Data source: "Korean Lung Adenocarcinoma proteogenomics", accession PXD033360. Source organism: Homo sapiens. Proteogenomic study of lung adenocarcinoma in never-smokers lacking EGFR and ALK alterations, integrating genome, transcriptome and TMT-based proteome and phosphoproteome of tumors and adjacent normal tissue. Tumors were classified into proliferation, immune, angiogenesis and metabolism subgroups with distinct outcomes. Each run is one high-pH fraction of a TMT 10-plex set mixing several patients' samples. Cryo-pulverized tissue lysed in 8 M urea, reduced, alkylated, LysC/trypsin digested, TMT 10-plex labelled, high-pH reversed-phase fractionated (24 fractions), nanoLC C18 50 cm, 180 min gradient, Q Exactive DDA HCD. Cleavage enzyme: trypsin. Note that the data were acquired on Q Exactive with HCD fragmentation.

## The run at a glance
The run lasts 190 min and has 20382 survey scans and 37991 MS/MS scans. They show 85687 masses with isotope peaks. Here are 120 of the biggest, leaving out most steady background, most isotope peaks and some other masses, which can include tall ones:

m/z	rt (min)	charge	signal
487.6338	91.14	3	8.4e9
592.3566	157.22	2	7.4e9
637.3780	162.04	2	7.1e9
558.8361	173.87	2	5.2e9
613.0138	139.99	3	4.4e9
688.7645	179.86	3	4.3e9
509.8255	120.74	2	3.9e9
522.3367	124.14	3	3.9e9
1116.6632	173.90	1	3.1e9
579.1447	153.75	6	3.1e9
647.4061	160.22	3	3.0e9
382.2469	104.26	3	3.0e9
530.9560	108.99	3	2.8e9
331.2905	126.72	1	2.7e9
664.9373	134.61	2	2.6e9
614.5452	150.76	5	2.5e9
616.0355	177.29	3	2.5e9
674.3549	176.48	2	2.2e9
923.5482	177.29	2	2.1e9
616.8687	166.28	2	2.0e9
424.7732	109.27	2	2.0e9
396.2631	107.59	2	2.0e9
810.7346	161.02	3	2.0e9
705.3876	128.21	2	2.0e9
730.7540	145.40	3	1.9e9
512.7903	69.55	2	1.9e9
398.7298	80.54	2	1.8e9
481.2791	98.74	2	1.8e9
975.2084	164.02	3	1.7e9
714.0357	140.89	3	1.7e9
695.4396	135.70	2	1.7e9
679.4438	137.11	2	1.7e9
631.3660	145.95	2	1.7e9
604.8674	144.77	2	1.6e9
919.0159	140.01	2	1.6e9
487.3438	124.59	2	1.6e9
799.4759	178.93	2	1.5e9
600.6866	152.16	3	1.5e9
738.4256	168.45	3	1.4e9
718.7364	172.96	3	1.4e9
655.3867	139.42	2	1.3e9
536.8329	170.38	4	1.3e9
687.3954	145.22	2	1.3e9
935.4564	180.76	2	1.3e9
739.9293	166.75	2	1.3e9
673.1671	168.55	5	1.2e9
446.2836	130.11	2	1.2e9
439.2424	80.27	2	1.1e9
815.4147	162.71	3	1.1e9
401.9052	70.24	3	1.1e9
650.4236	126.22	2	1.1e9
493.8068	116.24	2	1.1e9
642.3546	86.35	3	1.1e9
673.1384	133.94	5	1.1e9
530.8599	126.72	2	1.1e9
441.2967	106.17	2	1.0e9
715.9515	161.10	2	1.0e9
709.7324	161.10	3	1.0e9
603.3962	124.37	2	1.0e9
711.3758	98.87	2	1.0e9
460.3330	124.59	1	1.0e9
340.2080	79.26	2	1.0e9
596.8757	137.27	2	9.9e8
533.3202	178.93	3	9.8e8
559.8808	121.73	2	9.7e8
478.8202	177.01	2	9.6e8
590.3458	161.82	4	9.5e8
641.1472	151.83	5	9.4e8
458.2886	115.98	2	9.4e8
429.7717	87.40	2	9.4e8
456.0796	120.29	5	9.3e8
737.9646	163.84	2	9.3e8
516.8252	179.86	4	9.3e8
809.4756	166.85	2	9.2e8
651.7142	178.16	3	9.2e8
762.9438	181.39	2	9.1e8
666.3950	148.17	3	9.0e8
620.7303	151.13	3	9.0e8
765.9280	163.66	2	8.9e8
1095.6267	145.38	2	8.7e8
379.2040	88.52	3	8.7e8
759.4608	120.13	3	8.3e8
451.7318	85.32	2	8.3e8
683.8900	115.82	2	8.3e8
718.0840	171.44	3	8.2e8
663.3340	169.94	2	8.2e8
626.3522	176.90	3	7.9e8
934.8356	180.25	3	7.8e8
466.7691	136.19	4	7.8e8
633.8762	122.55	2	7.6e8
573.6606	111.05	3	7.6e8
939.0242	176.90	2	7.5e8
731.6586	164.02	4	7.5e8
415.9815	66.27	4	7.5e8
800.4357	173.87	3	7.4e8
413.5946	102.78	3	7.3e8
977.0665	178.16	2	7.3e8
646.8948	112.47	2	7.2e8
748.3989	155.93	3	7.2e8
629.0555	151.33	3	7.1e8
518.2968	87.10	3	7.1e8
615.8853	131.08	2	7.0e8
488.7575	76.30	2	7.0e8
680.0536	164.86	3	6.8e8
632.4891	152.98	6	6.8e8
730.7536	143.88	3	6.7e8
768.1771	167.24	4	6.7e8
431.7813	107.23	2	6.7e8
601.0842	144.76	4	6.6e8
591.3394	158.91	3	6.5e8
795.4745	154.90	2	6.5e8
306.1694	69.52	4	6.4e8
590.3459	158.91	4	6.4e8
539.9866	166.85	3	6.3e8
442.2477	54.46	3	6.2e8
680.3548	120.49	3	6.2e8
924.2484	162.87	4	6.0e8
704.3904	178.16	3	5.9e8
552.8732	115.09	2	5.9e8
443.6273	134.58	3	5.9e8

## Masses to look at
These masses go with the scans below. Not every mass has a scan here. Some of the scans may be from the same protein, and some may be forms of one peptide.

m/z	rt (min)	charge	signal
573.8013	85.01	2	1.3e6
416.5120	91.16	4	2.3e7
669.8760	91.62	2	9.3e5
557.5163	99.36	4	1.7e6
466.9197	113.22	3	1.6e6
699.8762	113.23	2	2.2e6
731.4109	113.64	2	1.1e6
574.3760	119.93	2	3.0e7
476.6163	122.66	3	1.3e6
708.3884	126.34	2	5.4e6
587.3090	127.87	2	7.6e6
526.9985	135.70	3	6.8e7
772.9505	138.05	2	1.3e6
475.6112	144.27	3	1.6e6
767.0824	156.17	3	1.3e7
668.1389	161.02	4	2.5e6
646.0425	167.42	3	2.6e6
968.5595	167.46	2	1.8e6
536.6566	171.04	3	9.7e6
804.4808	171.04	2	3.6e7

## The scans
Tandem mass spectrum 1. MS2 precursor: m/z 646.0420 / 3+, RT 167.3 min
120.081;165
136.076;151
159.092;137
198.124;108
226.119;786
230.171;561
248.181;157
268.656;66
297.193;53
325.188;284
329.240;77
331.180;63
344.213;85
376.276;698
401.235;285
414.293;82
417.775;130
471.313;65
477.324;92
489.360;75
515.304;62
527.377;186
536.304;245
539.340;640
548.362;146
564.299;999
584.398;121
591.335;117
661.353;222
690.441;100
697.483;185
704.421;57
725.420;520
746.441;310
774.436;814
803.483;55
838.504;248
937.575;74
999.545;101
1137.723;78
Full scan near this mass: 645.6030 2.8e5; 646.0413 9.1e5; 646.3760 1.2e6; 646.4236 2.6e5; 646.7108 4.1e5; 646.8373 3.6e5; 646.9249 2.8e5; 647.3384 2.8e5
Sequence: (tmt)-NGYPIPQVIWYK(tmt)
Reliability: 0.99
Protein: Cell surface glycoprotein MUC18 (MCAM, P43121)
Peak identities:
imm(Y): 136.076
imm(W): 159.092
internal PQ-CO: 198.124
internal PQ: 226.119
tag ion: 230.171
internal PQV: 325.188
b1+: 344.213
y1+: 376.276
b2+: 401.235
a3+: 536.304
y2+: 539.340
b3+: 564.299
b4+: 661.353
y3+: 725.420
a5+: 746.441
b5+: 774.436
y4+: 838.504
y5+: 937.575
b7+: 999.545

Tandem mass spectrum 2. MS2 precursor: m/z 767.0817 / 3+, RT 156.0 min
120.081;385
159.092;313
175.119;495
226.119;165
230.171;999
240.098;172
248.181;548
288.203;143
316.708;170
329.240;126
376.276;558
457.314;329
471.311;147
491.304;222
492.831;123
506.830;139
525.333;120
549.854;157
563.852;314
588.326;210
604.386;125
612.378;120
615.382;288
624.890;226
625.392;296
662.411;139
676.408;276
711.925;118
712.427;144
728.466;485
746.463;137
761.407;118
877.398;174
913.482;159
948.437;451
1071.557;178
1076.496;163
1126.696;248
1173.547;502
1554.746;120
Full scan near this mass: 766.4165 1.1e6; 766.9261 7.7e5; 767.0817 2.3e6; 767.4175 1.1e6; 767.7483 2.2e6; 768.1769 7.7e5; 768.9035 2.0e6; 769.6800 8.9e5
Sequence: (tmt)-FVRLPVANPQAC(cam)ENWLR
Reliability: 0.99
Protein: Complement C1r subcomponent (C1R, P00736)
Peak identities:
imm(F): 120.081
imm(W): 159.092
y1+: 175.119
internal PQ: 226.119
tag ion: 230.171
y2+: 288.203
b3++: 316.708
b6++: 471.311
b7++: 506.830
b8++: 563.852
y4+: 588.326
b9++: 612.378
b3-NH3+: 615.382
b10++: 676.408
b11++: 711.925
b11++ iso1: 712.427
b4-NH3+: 728.466
p-NH3+++: 761.407
y6+: 877.398
b14++: 913.482
y7+: 948.437
y8+: 1076.496
b8+: 1126.696
y9+: 1173.547
y13+: 1554.746

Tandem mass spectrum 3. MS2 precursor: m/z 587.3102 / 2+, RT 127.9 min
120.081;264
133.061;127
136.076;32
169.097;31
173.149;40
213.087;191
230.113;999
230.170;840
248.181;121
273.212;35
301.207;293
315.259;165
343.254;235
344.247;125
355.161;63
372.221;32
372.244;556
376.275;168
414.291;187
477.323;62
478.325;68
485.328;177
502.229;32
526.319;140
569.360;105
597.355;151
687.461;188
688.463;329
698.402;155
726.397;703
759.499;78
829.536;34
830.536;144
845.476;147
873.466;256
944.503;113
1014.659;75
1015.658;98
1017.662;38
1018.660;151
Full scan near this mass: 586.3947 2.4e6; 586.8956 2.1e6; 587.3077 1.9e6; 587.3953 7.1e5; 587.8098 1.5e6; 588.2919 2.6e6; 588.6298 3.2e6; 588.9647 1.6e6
Sequence: (tmt)-AAPGAEFAPN
Reliability: 0.99
Protein: Non-POU domain-containing octamer-binding protein (NONO, Q15233)
Peak identities:
imm(F): 120.081
y1+: 133.061
internal AP: 169.097
y2-NH3+: 213.087
y2+: 230.113
tag ion: 230.170
a1+: 273.212
b1+: 301.207
a2+: 344.247
internal PGAE: 355.161
b2+: 372.244
internal PGAEF: 502.229
b4+: 526.319
a5+: 569.360
b5+: 597.355
a6+: 698.402
b6+: 726.397
a7+: 845.476
b7+: 873.466
b8+: 944.503

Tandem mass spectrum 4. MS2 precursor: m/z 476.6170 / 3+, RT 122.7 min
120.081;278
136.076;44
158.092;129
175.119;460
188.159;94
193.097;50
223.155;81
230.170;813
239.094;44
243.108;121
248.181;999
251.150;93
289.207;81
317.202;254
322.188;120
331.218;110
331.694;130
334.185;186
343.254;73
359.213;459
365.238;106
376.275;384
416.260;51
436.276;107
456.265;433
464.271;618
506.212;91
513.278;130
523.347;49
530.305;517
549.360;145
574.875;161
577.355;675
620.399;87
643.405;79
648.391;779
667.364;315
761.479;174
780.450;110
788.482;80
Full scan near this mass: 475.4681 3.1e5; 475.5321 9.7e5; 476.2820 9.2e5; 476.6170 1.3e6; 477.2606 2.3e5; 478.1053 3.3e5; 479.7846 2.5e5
Sequence: (tmt)-SFLALHNQIR
Reliability: 0.99
Protein: Regulator of nonsense transcripts 1 (UPF1, Q92900)
Peak identities:
imm(F): 120.081
y1-NH3+: 158.092
y1+: 175.119
internal LH-CO: 223.155
tag ion: 230.170
internal NQ: 243.108
internal LH: 251.150
a1+: 289.207
b1+: 317.202
internal ALH: 322.188
y5++: 334.185
y3+: 416.260
a2+: 436.276
b2+: 464.271
y4-NH3+: 513.278
y4+: 530.305
a3+: 549.360
b3+: 577.355
a4+: 620.399
b4+: 648.391
y5+: 667.364
b5+: 761.479
y6+: 780.450

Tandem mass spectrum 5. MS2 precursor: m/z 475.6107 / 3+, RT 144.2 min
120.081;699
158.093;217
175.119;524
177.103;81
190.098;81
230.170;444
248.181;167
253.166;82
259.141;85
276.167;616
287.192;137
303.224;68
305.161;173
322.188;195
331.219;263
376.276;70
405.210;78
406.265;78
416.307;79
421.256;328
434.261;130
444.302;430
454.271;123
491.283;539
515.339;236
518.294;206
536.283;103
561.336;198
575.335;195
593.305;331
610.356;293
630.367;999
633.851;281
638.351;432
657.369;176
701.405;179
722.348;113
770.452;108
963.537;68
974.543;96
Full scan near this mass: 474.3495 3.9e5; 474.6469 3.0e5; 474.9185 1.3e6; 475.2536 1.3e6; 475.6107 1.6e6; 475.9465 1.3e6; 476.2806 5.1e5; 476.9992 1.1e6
Sequence: (tmt)-GFGFIRLETR
Reliability: 0.99
Protein: Non-POU domain-containing octamer-binding protein (NONO, Q15233)
Peak identities:
imm(F): 120.081
y1-NH3+: 158.093
y1+: 175.119
tag ion: 230.170
y2-NH3+: 259.141
y2+: 276.167
b1+: 287.192
y3+: 405.210
a2+: 406.265
b2+: 434.261
b6++: 454.271
b3+: 491.283
y4+: 518.294
b8++: 575.335
a4+: 610.356
b4+: 638.351
y5-NH3+: 657.369
y6-NH3+: 770.452
y8-NH3+: 974.543
Probably mixed in: (tmt)-TLADAEGDVFR, 3+, precursor 474.92. Ions: y2+ 322.188, y3+ 421.256, b2+ 444.302, b3+ 515.339, y4+ 536.283, y5+ 593.305, b4+ 630.367, b5+ 701.405, y6+ 722.348

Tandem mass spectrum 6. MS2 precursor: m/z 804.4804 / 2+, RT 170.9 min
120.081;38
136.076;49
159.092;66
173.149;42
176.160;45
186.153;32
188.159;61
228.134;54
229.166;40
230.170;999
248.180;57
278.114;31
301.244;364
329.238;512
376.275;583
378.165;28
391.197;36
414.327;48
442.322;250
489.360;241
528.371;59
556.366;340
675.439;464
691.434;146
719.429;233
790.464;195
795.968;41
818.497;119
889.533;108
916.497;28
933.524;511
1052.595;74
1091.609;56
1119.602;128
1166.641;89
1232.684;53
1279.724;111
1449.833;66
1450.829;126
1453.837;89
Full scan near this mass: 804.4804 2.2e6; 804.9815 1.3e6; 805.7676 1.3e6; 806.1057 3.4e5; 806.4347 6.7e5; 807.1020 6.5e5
Sequence: (tmt)-VLNYVDWIK(tmt)
Reliability: 0.99
Protein: Complement C1r subcomponent (C1R, P00736)
Peak identities:
imm(Y): 136.076
imm(W): 159.092
internal LN: 228.134
tag ion: 230.170
internal NY: 278.114
a1+: 301.244
b1+: 329.238
y1+: 376.275
internal YVD: 378.165
internal LNY: 391.197
a2+: 414.327
b2+: 442.322
y2+: 489.360
a3+: 528.371
b3+: 556.366
y3+: 675.439
a4+: 691.434
b4+: 719.429
y4+: 790.464
p-NH3++: 795.968
b5+: 818.497
y5+: 889.533
b6-NH3+: 916.497
b6+: 933.524
y6+: 1052.595
a7+: 1091.609
b7+: 1119.602
y7+: 1166.641
b8+: 1232.684
y8+: 1279.724

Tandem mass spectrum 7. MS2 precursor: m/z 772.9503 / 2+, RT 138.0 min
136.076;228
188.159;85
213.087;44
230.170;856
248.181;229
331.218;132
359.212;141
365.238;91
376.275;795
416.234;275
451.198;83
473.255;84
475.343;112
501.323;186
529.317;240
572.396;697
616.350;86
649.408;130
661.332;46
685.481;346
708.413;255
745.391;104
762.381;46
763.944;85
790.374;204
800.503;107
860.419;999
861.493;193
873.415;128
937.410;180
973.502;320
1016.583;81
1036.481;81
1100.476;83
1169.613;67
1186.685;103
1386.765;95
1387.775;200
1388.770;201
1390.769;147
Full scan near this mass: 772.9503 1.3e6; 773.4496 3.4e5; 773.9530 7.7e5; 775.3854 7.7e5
Sequence: (tmt)-EGISEDLPVK(tmt)
Reliability: 0.99
Protein: E3 ubiquitin-protein ligase MYCBP2 (MYCBP2, O75592)
Peak identities:
tag ion: 230.170
a1+: 331.218
b1+: 359.212
y1+: 376.275
b2+: 416.234
y2+: 475.343
a3+: 501.323
b3+: 529.317
y3+: 572.396
b4+: 616.350
y4+: 685.481
b5+: 745.391
p-H2O++: 763.944
y5+: 800.503
b6+: 860.419
b7+: 973.502
y7+: 1016.583
b9+: 1169.613
y9+: 1186.685

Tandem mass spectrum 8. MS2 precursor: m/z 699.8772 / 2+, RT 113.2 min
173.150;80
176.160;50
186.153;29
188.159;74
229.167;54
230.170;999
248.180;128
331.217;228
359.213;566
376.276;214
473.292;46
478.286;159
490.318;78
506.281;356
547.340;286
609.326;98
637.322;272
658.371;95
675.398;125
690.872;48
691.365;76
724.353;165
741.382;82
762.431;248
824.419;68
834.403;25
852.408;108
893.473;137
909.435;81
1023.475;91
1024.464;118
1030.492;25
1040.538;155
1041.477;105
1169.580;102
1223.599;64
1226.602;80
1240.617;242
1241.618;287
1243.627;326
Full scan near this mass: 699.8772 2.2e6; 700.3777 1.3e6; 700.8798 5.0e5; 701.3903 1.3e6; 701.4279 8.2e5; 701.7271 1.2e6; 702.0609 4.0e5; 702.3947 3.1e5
Sequence: (tmt)-EFMSQGNK(tmt)
Reliability: 0.99
Protein: Complement C1r subcomponent (C1R, P00736)
Peak identities:
tag ion: 230.170
a1+: 331.217
b1+: 359.213
y1+: 376.276
y2-NH3+: 473.292
a2+: 478.286
y2+: 490.318
b2+: 506.281
y3+: 547.340
a3+: 609.326
b3+: 637.322
y4-NH3+: 658.371
y4+: 675.398
p-H2O++: 690.872
p-NH3++: 691.365
b4+: 724.353
y5+: 762.431
a5+: 824.419
b5-H2O+: 834.403
b5+: 852.408
y6+: 893.473
b6+: 909.435
b7+: 1023.475
y7+: 1040.538

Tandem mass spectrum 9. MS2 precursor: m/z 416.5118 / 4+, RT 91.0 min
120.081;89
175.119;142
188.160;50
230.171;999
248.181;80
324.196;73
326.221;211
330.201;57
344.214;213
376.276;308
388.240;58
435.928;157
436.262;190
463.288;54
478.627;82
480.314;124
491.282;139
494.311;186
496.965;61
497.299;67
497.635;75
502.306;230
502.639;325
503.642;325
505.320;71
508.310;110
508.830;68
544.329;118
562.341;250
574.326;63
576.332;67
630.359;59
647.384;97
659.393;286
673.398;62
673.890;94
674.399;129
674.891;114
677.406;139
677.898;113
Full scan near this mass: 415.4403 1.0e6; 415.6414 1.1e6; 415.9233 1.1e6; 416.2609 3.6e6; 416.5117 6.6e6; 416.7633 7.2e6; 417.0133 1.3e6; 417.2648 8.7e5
Sequence: (tmt)-NFRK(tmt)PGEK(tmt)
Reliability: 0.99
Protein: Non-POU domain-containing octamer-binding protein (NONO, Q15233)
Peak identities:
imm(F): 120.081
tag ion: 230.171
b3++: 324.196
y4++: 330.201
b1+: 344.214
y1+: 376.276
a2+: 463.288
b2+: 491.282
b4-NH3++: 494.311
y2+: 505.320
y5++: 508.830
y3-H2O+: 544.329
y3+: 562.341
b3-NH3+: 630.359
b3+: 647.384
y4+: 659.393

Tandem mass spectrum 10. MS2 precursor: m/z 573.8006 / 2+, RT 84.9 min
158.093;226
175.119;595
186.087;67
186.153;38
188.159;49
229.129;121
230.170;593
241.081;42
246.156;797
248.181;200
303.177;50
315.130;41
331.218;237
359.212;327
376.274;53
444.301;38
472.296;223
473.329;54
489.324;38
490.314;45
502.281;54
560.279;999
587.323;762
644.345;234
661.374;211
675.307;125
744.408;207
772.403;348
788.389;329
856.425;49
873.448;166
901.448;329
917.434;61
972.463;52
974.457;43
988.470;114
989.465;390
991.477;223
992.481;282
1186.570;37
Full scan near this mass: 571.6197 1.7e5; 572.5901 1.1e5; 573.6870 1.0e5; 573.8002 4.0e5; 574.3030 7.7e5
Sequence: (tmt)-ELDGQEAR
Reliability: 0.99
Protein: E3 ubiquitin-protein ligase MYCBP2 (MYCBP2, O75592)
Peak identities:
y1-NH3+: 158.093
y1+: 175.119
internal GQ: 186.087
y2-NH3+: 229.129
tag ion: 230.170
y2+: 246.156
internal GQE: 315.130
a1+: 331.218
b1+: 359.212
a2+: 444.301
b2+: 472.296
y5+: 560.279
b3+: 587.323
b4+: 644.345
y6+: 675.307
a5+: 744.408
b5+: 772.403
y7+: 788.389
a6+: 873.448
b6+: 901.448

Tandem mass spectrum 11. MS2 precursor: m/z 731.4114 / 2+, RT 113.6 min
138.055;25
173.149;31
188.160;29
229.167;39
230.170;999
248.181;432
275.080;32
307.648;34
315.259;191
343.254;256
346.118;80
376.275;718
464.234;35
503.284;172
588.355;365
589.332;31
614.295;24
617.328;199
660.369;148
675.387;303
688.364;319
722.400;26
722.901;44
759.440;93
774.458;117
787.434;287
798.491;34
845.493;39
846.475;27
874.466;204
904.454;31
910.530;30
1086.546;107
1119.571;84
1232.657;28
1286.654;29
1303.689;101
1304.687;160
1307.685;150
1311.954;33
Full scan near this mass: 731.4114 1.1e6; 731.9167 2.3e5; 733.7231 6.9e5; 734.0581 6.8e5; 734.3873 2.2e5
Sequence: (tmt)-IC(cam)NAVSPDK(tmt)
Reliability: 0.99
Protein: Bifunctional methylenetetrahydrofolate dehydrogenase/cyclohydrolase, mitochondrial (MTHFD2, P13995)
Peak identities:
tag ion: 230.170
internal C(cam)N: 275.080
a1+: 315.259
b1+: 343.254
internal C(cam)NA: 346.118
y1+: 376.275
b2+: 503.284
y3+: 588.355
a3+: 589.332
b3+: 617.328
a4+: 660.369
y4+: 675.387
b4+: 688.364
p-H2O++: 722.400
p-NH3++: 722.901
a5+: 759.440
y5+: 774.458
b5+: 787.434
y6+: 845.493
a6+: 846.475
b6+: 874.466
b8+: 1086.546
y8+: 1119.571

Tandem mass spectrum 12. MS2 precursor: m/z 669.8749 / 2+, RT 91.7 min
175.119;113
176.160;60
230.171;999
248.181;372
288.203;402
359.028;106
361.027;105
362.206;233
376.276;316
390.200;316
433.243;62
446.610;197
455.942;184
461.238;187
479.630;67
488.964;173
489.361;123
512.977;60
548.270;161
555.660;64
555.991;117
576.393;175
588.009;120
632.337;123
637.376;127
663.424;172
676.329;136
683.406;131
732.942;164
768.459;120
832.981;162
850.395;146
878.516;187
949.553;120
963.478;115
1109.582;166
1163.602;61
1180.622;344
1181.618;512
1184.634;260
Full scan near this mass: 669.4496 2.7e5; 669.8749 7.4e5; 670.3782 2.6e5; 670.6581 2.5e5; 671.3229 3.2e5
Sequence: (tmt)-C(cam)ASQSSLK(tmt)
Reliability: 0.99
Protein: Regulator of nonsense transcripts 1 (UPF1, Q92900)
Peak identities:
tag ion: 230.171
a1+: 362.206
y1+: 376.276
b1+: 390.200
a2+: 433.243
b2+: 461.238
y2+: 489.361
b3+: 548.270
y3+: 576.393
y4+: 663.424
b4+: 676.329
b6+: 850.395
y6+: 878.516
y7+: 949.553
b7+: 963.478

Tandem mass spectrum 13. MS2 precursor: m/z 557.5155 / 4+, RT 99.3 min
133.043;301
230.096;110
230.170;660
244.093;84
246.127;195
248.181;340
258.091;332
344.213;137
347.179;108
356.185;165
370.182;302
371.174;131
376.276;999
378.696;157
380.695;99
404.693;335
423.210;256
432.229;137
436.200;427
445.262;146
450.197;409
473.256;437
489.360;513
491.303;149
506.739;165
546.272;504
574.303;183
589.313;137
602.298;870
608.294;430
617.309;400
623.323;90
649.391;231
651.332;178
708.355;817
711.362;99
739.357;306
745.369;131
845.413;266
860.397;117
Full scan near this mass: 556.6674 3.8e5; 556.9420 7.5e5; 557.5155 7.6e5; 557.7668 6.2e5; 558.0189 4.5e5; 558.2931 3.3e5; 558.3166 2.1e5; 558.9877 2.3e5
Sequence: (tmt)-NEEHC(cam)LPC(cam)LHGC(cam)DK(tmt)
Reliability: 0.99
Protein: E3 ubiquitin-protein ligase MYCBP2 (MYCBP2, O75592)
Peak identities:
imm(C(cam)): 133.043
internal PC(cam)-CO: 230.096
tag ion: 230.170
internal PC(cam): 258.091
b1+: 344.213
b4++: 370.182
internal C(cam)LP: 371.174
y1+: 376.276
y5++: 423.210
a2+: 445.262
b5++: 450.197
b2+: 473.256
y2+: 491.303
b6++: 506.739
a3+: 574.303
b3+: 602.298
y8++: 608.294
y3+: 651.332
y4+: 708.355
a4+: 711.362
b4+: 739.357
y5+: 845.413

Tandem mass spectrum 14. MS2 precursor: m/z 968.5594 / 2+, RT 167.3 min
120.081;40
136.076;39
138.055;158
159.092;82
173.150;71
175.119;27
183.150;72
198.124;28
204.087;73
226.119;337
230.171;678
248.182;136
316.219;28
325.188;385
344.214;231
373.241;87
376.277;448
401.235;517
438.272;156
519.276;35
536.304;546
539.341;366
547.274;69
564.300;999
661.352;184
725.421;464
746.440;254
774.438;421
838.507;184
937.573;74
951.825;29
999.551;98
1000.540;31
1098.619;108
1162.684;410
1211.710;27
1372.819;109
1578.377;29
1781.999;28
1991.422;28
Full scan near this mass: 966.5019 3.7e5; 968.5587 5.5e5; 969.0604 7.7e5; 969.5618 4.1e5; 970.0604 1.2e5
The same neutral mass as scan 1, in a different charge state and at about the same time. Recurring here: scan 1's b4+, b5+, b7+, y1+, y2+, y3+, y4+ and y5+.
Sequence: (tmt)-NGYPIPQVIWYK(tmt)
Reliability: 0.99
Protein: Cell surface glycoprotein MUC18 (MCAM, P43121)
Peak identities:
imm(Y): 136.076
imm(W): 159.092
internal PQ-CO: 198.124
internal PQ: 226.119
tag ion: 230.171
a1+: 316.219
internal PQV: 325.188
b1+: 344.214
a2+: 373.241
y1+: 376.277
b2+: 401.235
internal IPQV: 438.272
a3+: 536.304
y2+: 539.341
b3-NH3+: 547.274
b3+: 564.300
b4+: 661.352
y3+: 725.421
a5+: 746.440
b5+: 774.438
y4+: 838.507
y5+: 937.573
b7+: 999.551
b8+: 1098.619
y7+: 1162.684
b9+: 1211.710
y9+: 1372.819

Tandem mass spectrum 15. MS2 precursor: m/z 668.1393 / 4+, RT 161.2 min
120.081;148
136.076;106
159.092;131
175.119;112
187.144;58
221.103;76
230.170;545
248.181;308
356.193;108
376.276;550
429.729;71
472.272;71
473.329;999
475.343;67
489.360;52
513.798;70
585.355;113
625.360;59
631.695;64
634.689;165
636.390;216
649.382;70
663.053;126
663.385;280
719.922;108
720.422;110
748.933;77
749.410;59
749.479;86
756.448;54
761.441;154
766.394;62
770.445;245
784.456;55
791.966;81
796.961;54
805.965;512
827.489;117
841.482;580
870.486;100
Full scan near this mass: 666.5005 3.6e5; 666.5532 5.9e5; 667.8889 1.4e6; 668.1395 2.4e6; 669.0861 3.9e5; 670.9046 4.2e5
Sequence: (tmt)-GGGALLGDRWILTAAHTIYPK(tmt) with an M+1 precursor
Reliability: 0.60
Other possibilities: (tmt)-GGGALLGDRWILTAAHTLYPK(tmt) with an M+1 precursor (prob. 0.35)
I/L variants: identical fragment masses.
Protein: Complement C1r subcomponent (C1R, P00736) (or a close relative)
Peak identities for the first candidate:
imm(Y): 136.076
imm(W): 159.092
tag ion: 230.170
y1+: 376.276
b4+: 472.272
y2+: 473.329
b9++: 513.798
b5+: 585.355
y3+: 636.390
b11++: 663.385
b12++: 719.922
y11-NH3++: 720.422
y4+: 749.479
b13-H2O++: 761.441
b13++: 770.445
b14-H2O++: 796.961
b14++: 805.965
b15++: 841.482
b8+: 870.486

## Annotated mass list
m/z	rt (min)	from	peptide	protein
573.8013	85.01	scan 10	(tmt)-ELDGQEAR	MYCBP2
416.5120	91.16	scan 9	(tmt)-NFRK(tmt)PGEK(tmt)	NONO
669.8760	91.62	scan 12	(tmt)-C(cam)ASQSSLK(tmt)	UPF1
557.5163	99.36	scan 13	(tmt)-NEEHC(cam)LPC(cam)LHGC(cam)DK(tmt)	MYCBP2
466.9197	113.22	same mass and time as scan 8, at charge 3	(tmt)-EFMSQGNK(tmt)	C1R
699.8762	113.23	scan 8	(tmt)-EFMSQGNK(tmt)	C1R
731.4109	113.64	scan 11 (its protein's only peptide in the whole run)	(tmt)-IC(cam)NAVSPDK(tmt)	MTHFD2 (rests on one peptide)
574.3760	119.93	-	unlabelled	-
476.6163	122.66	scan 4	(tmt)-SFLALHNQIR	UPF1
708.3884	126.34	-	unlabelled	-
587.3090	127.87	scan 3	(tmt)-AAPGAEFAPN	NONO
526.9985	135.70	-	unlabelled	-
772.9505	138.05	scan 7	(tmt)-EGISEDLPVK(tmt)	MYCBP2
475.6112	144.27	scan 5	(tmt)-GFGFIRLETR	NONO
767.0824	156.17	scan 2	(tmt)-FVRLPVANPQAC(cam)ENWLR	C1R
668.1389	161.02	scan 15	(tmt)-GGGALLGDRWILTAAHTIYPK(tmt) with an M+1 precursor (I or L uncertain)	C1R (or a close relative)
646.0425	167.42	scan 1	(tmt)-NGYPIPQVIWYK(tmt)	MCAM
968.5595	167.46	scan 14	(tmt)-NGYPIPQVIWYK(tmt)	MCAM
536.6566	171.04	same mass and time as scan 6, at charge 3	(tmt)-VLNYVDWIK(tmt)	C1R
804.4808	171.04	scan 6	(tmt)-VLNYVDWIK(tmt)	C1R

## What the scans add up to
- Scans 2, 6, 8 and 15: 4 peptides of Complement C1r subcomponent (C1R, P00736). These scans cover residues 104-111, 487-507, 609-625 and 690-698 of its 705 residues. 1 of the peptides could also come from a close relative.
- Scans 3, 5 and 9: 3 peptides of Non-POU domain-containing octamer-binding protein (NONO, Q15233). These scans cover residues 61-68, 110-119 and 457-466 of its 471 residues.
- Scans 4 and 12: 2 peptides of Regulator of nonsense transcripts 1 (UPF1, Q92900). These scans cover residues 213-220 and 568-577 of its 1129 residues.
- Scans 7, 10 and 13: 3 peptides of E3 ubiquitin-protein ligase MYCBP2 (MYCBP2, O75592). These scans cover residues 817-824, 3380-3389 and 4402-4415 of its 4678 residues.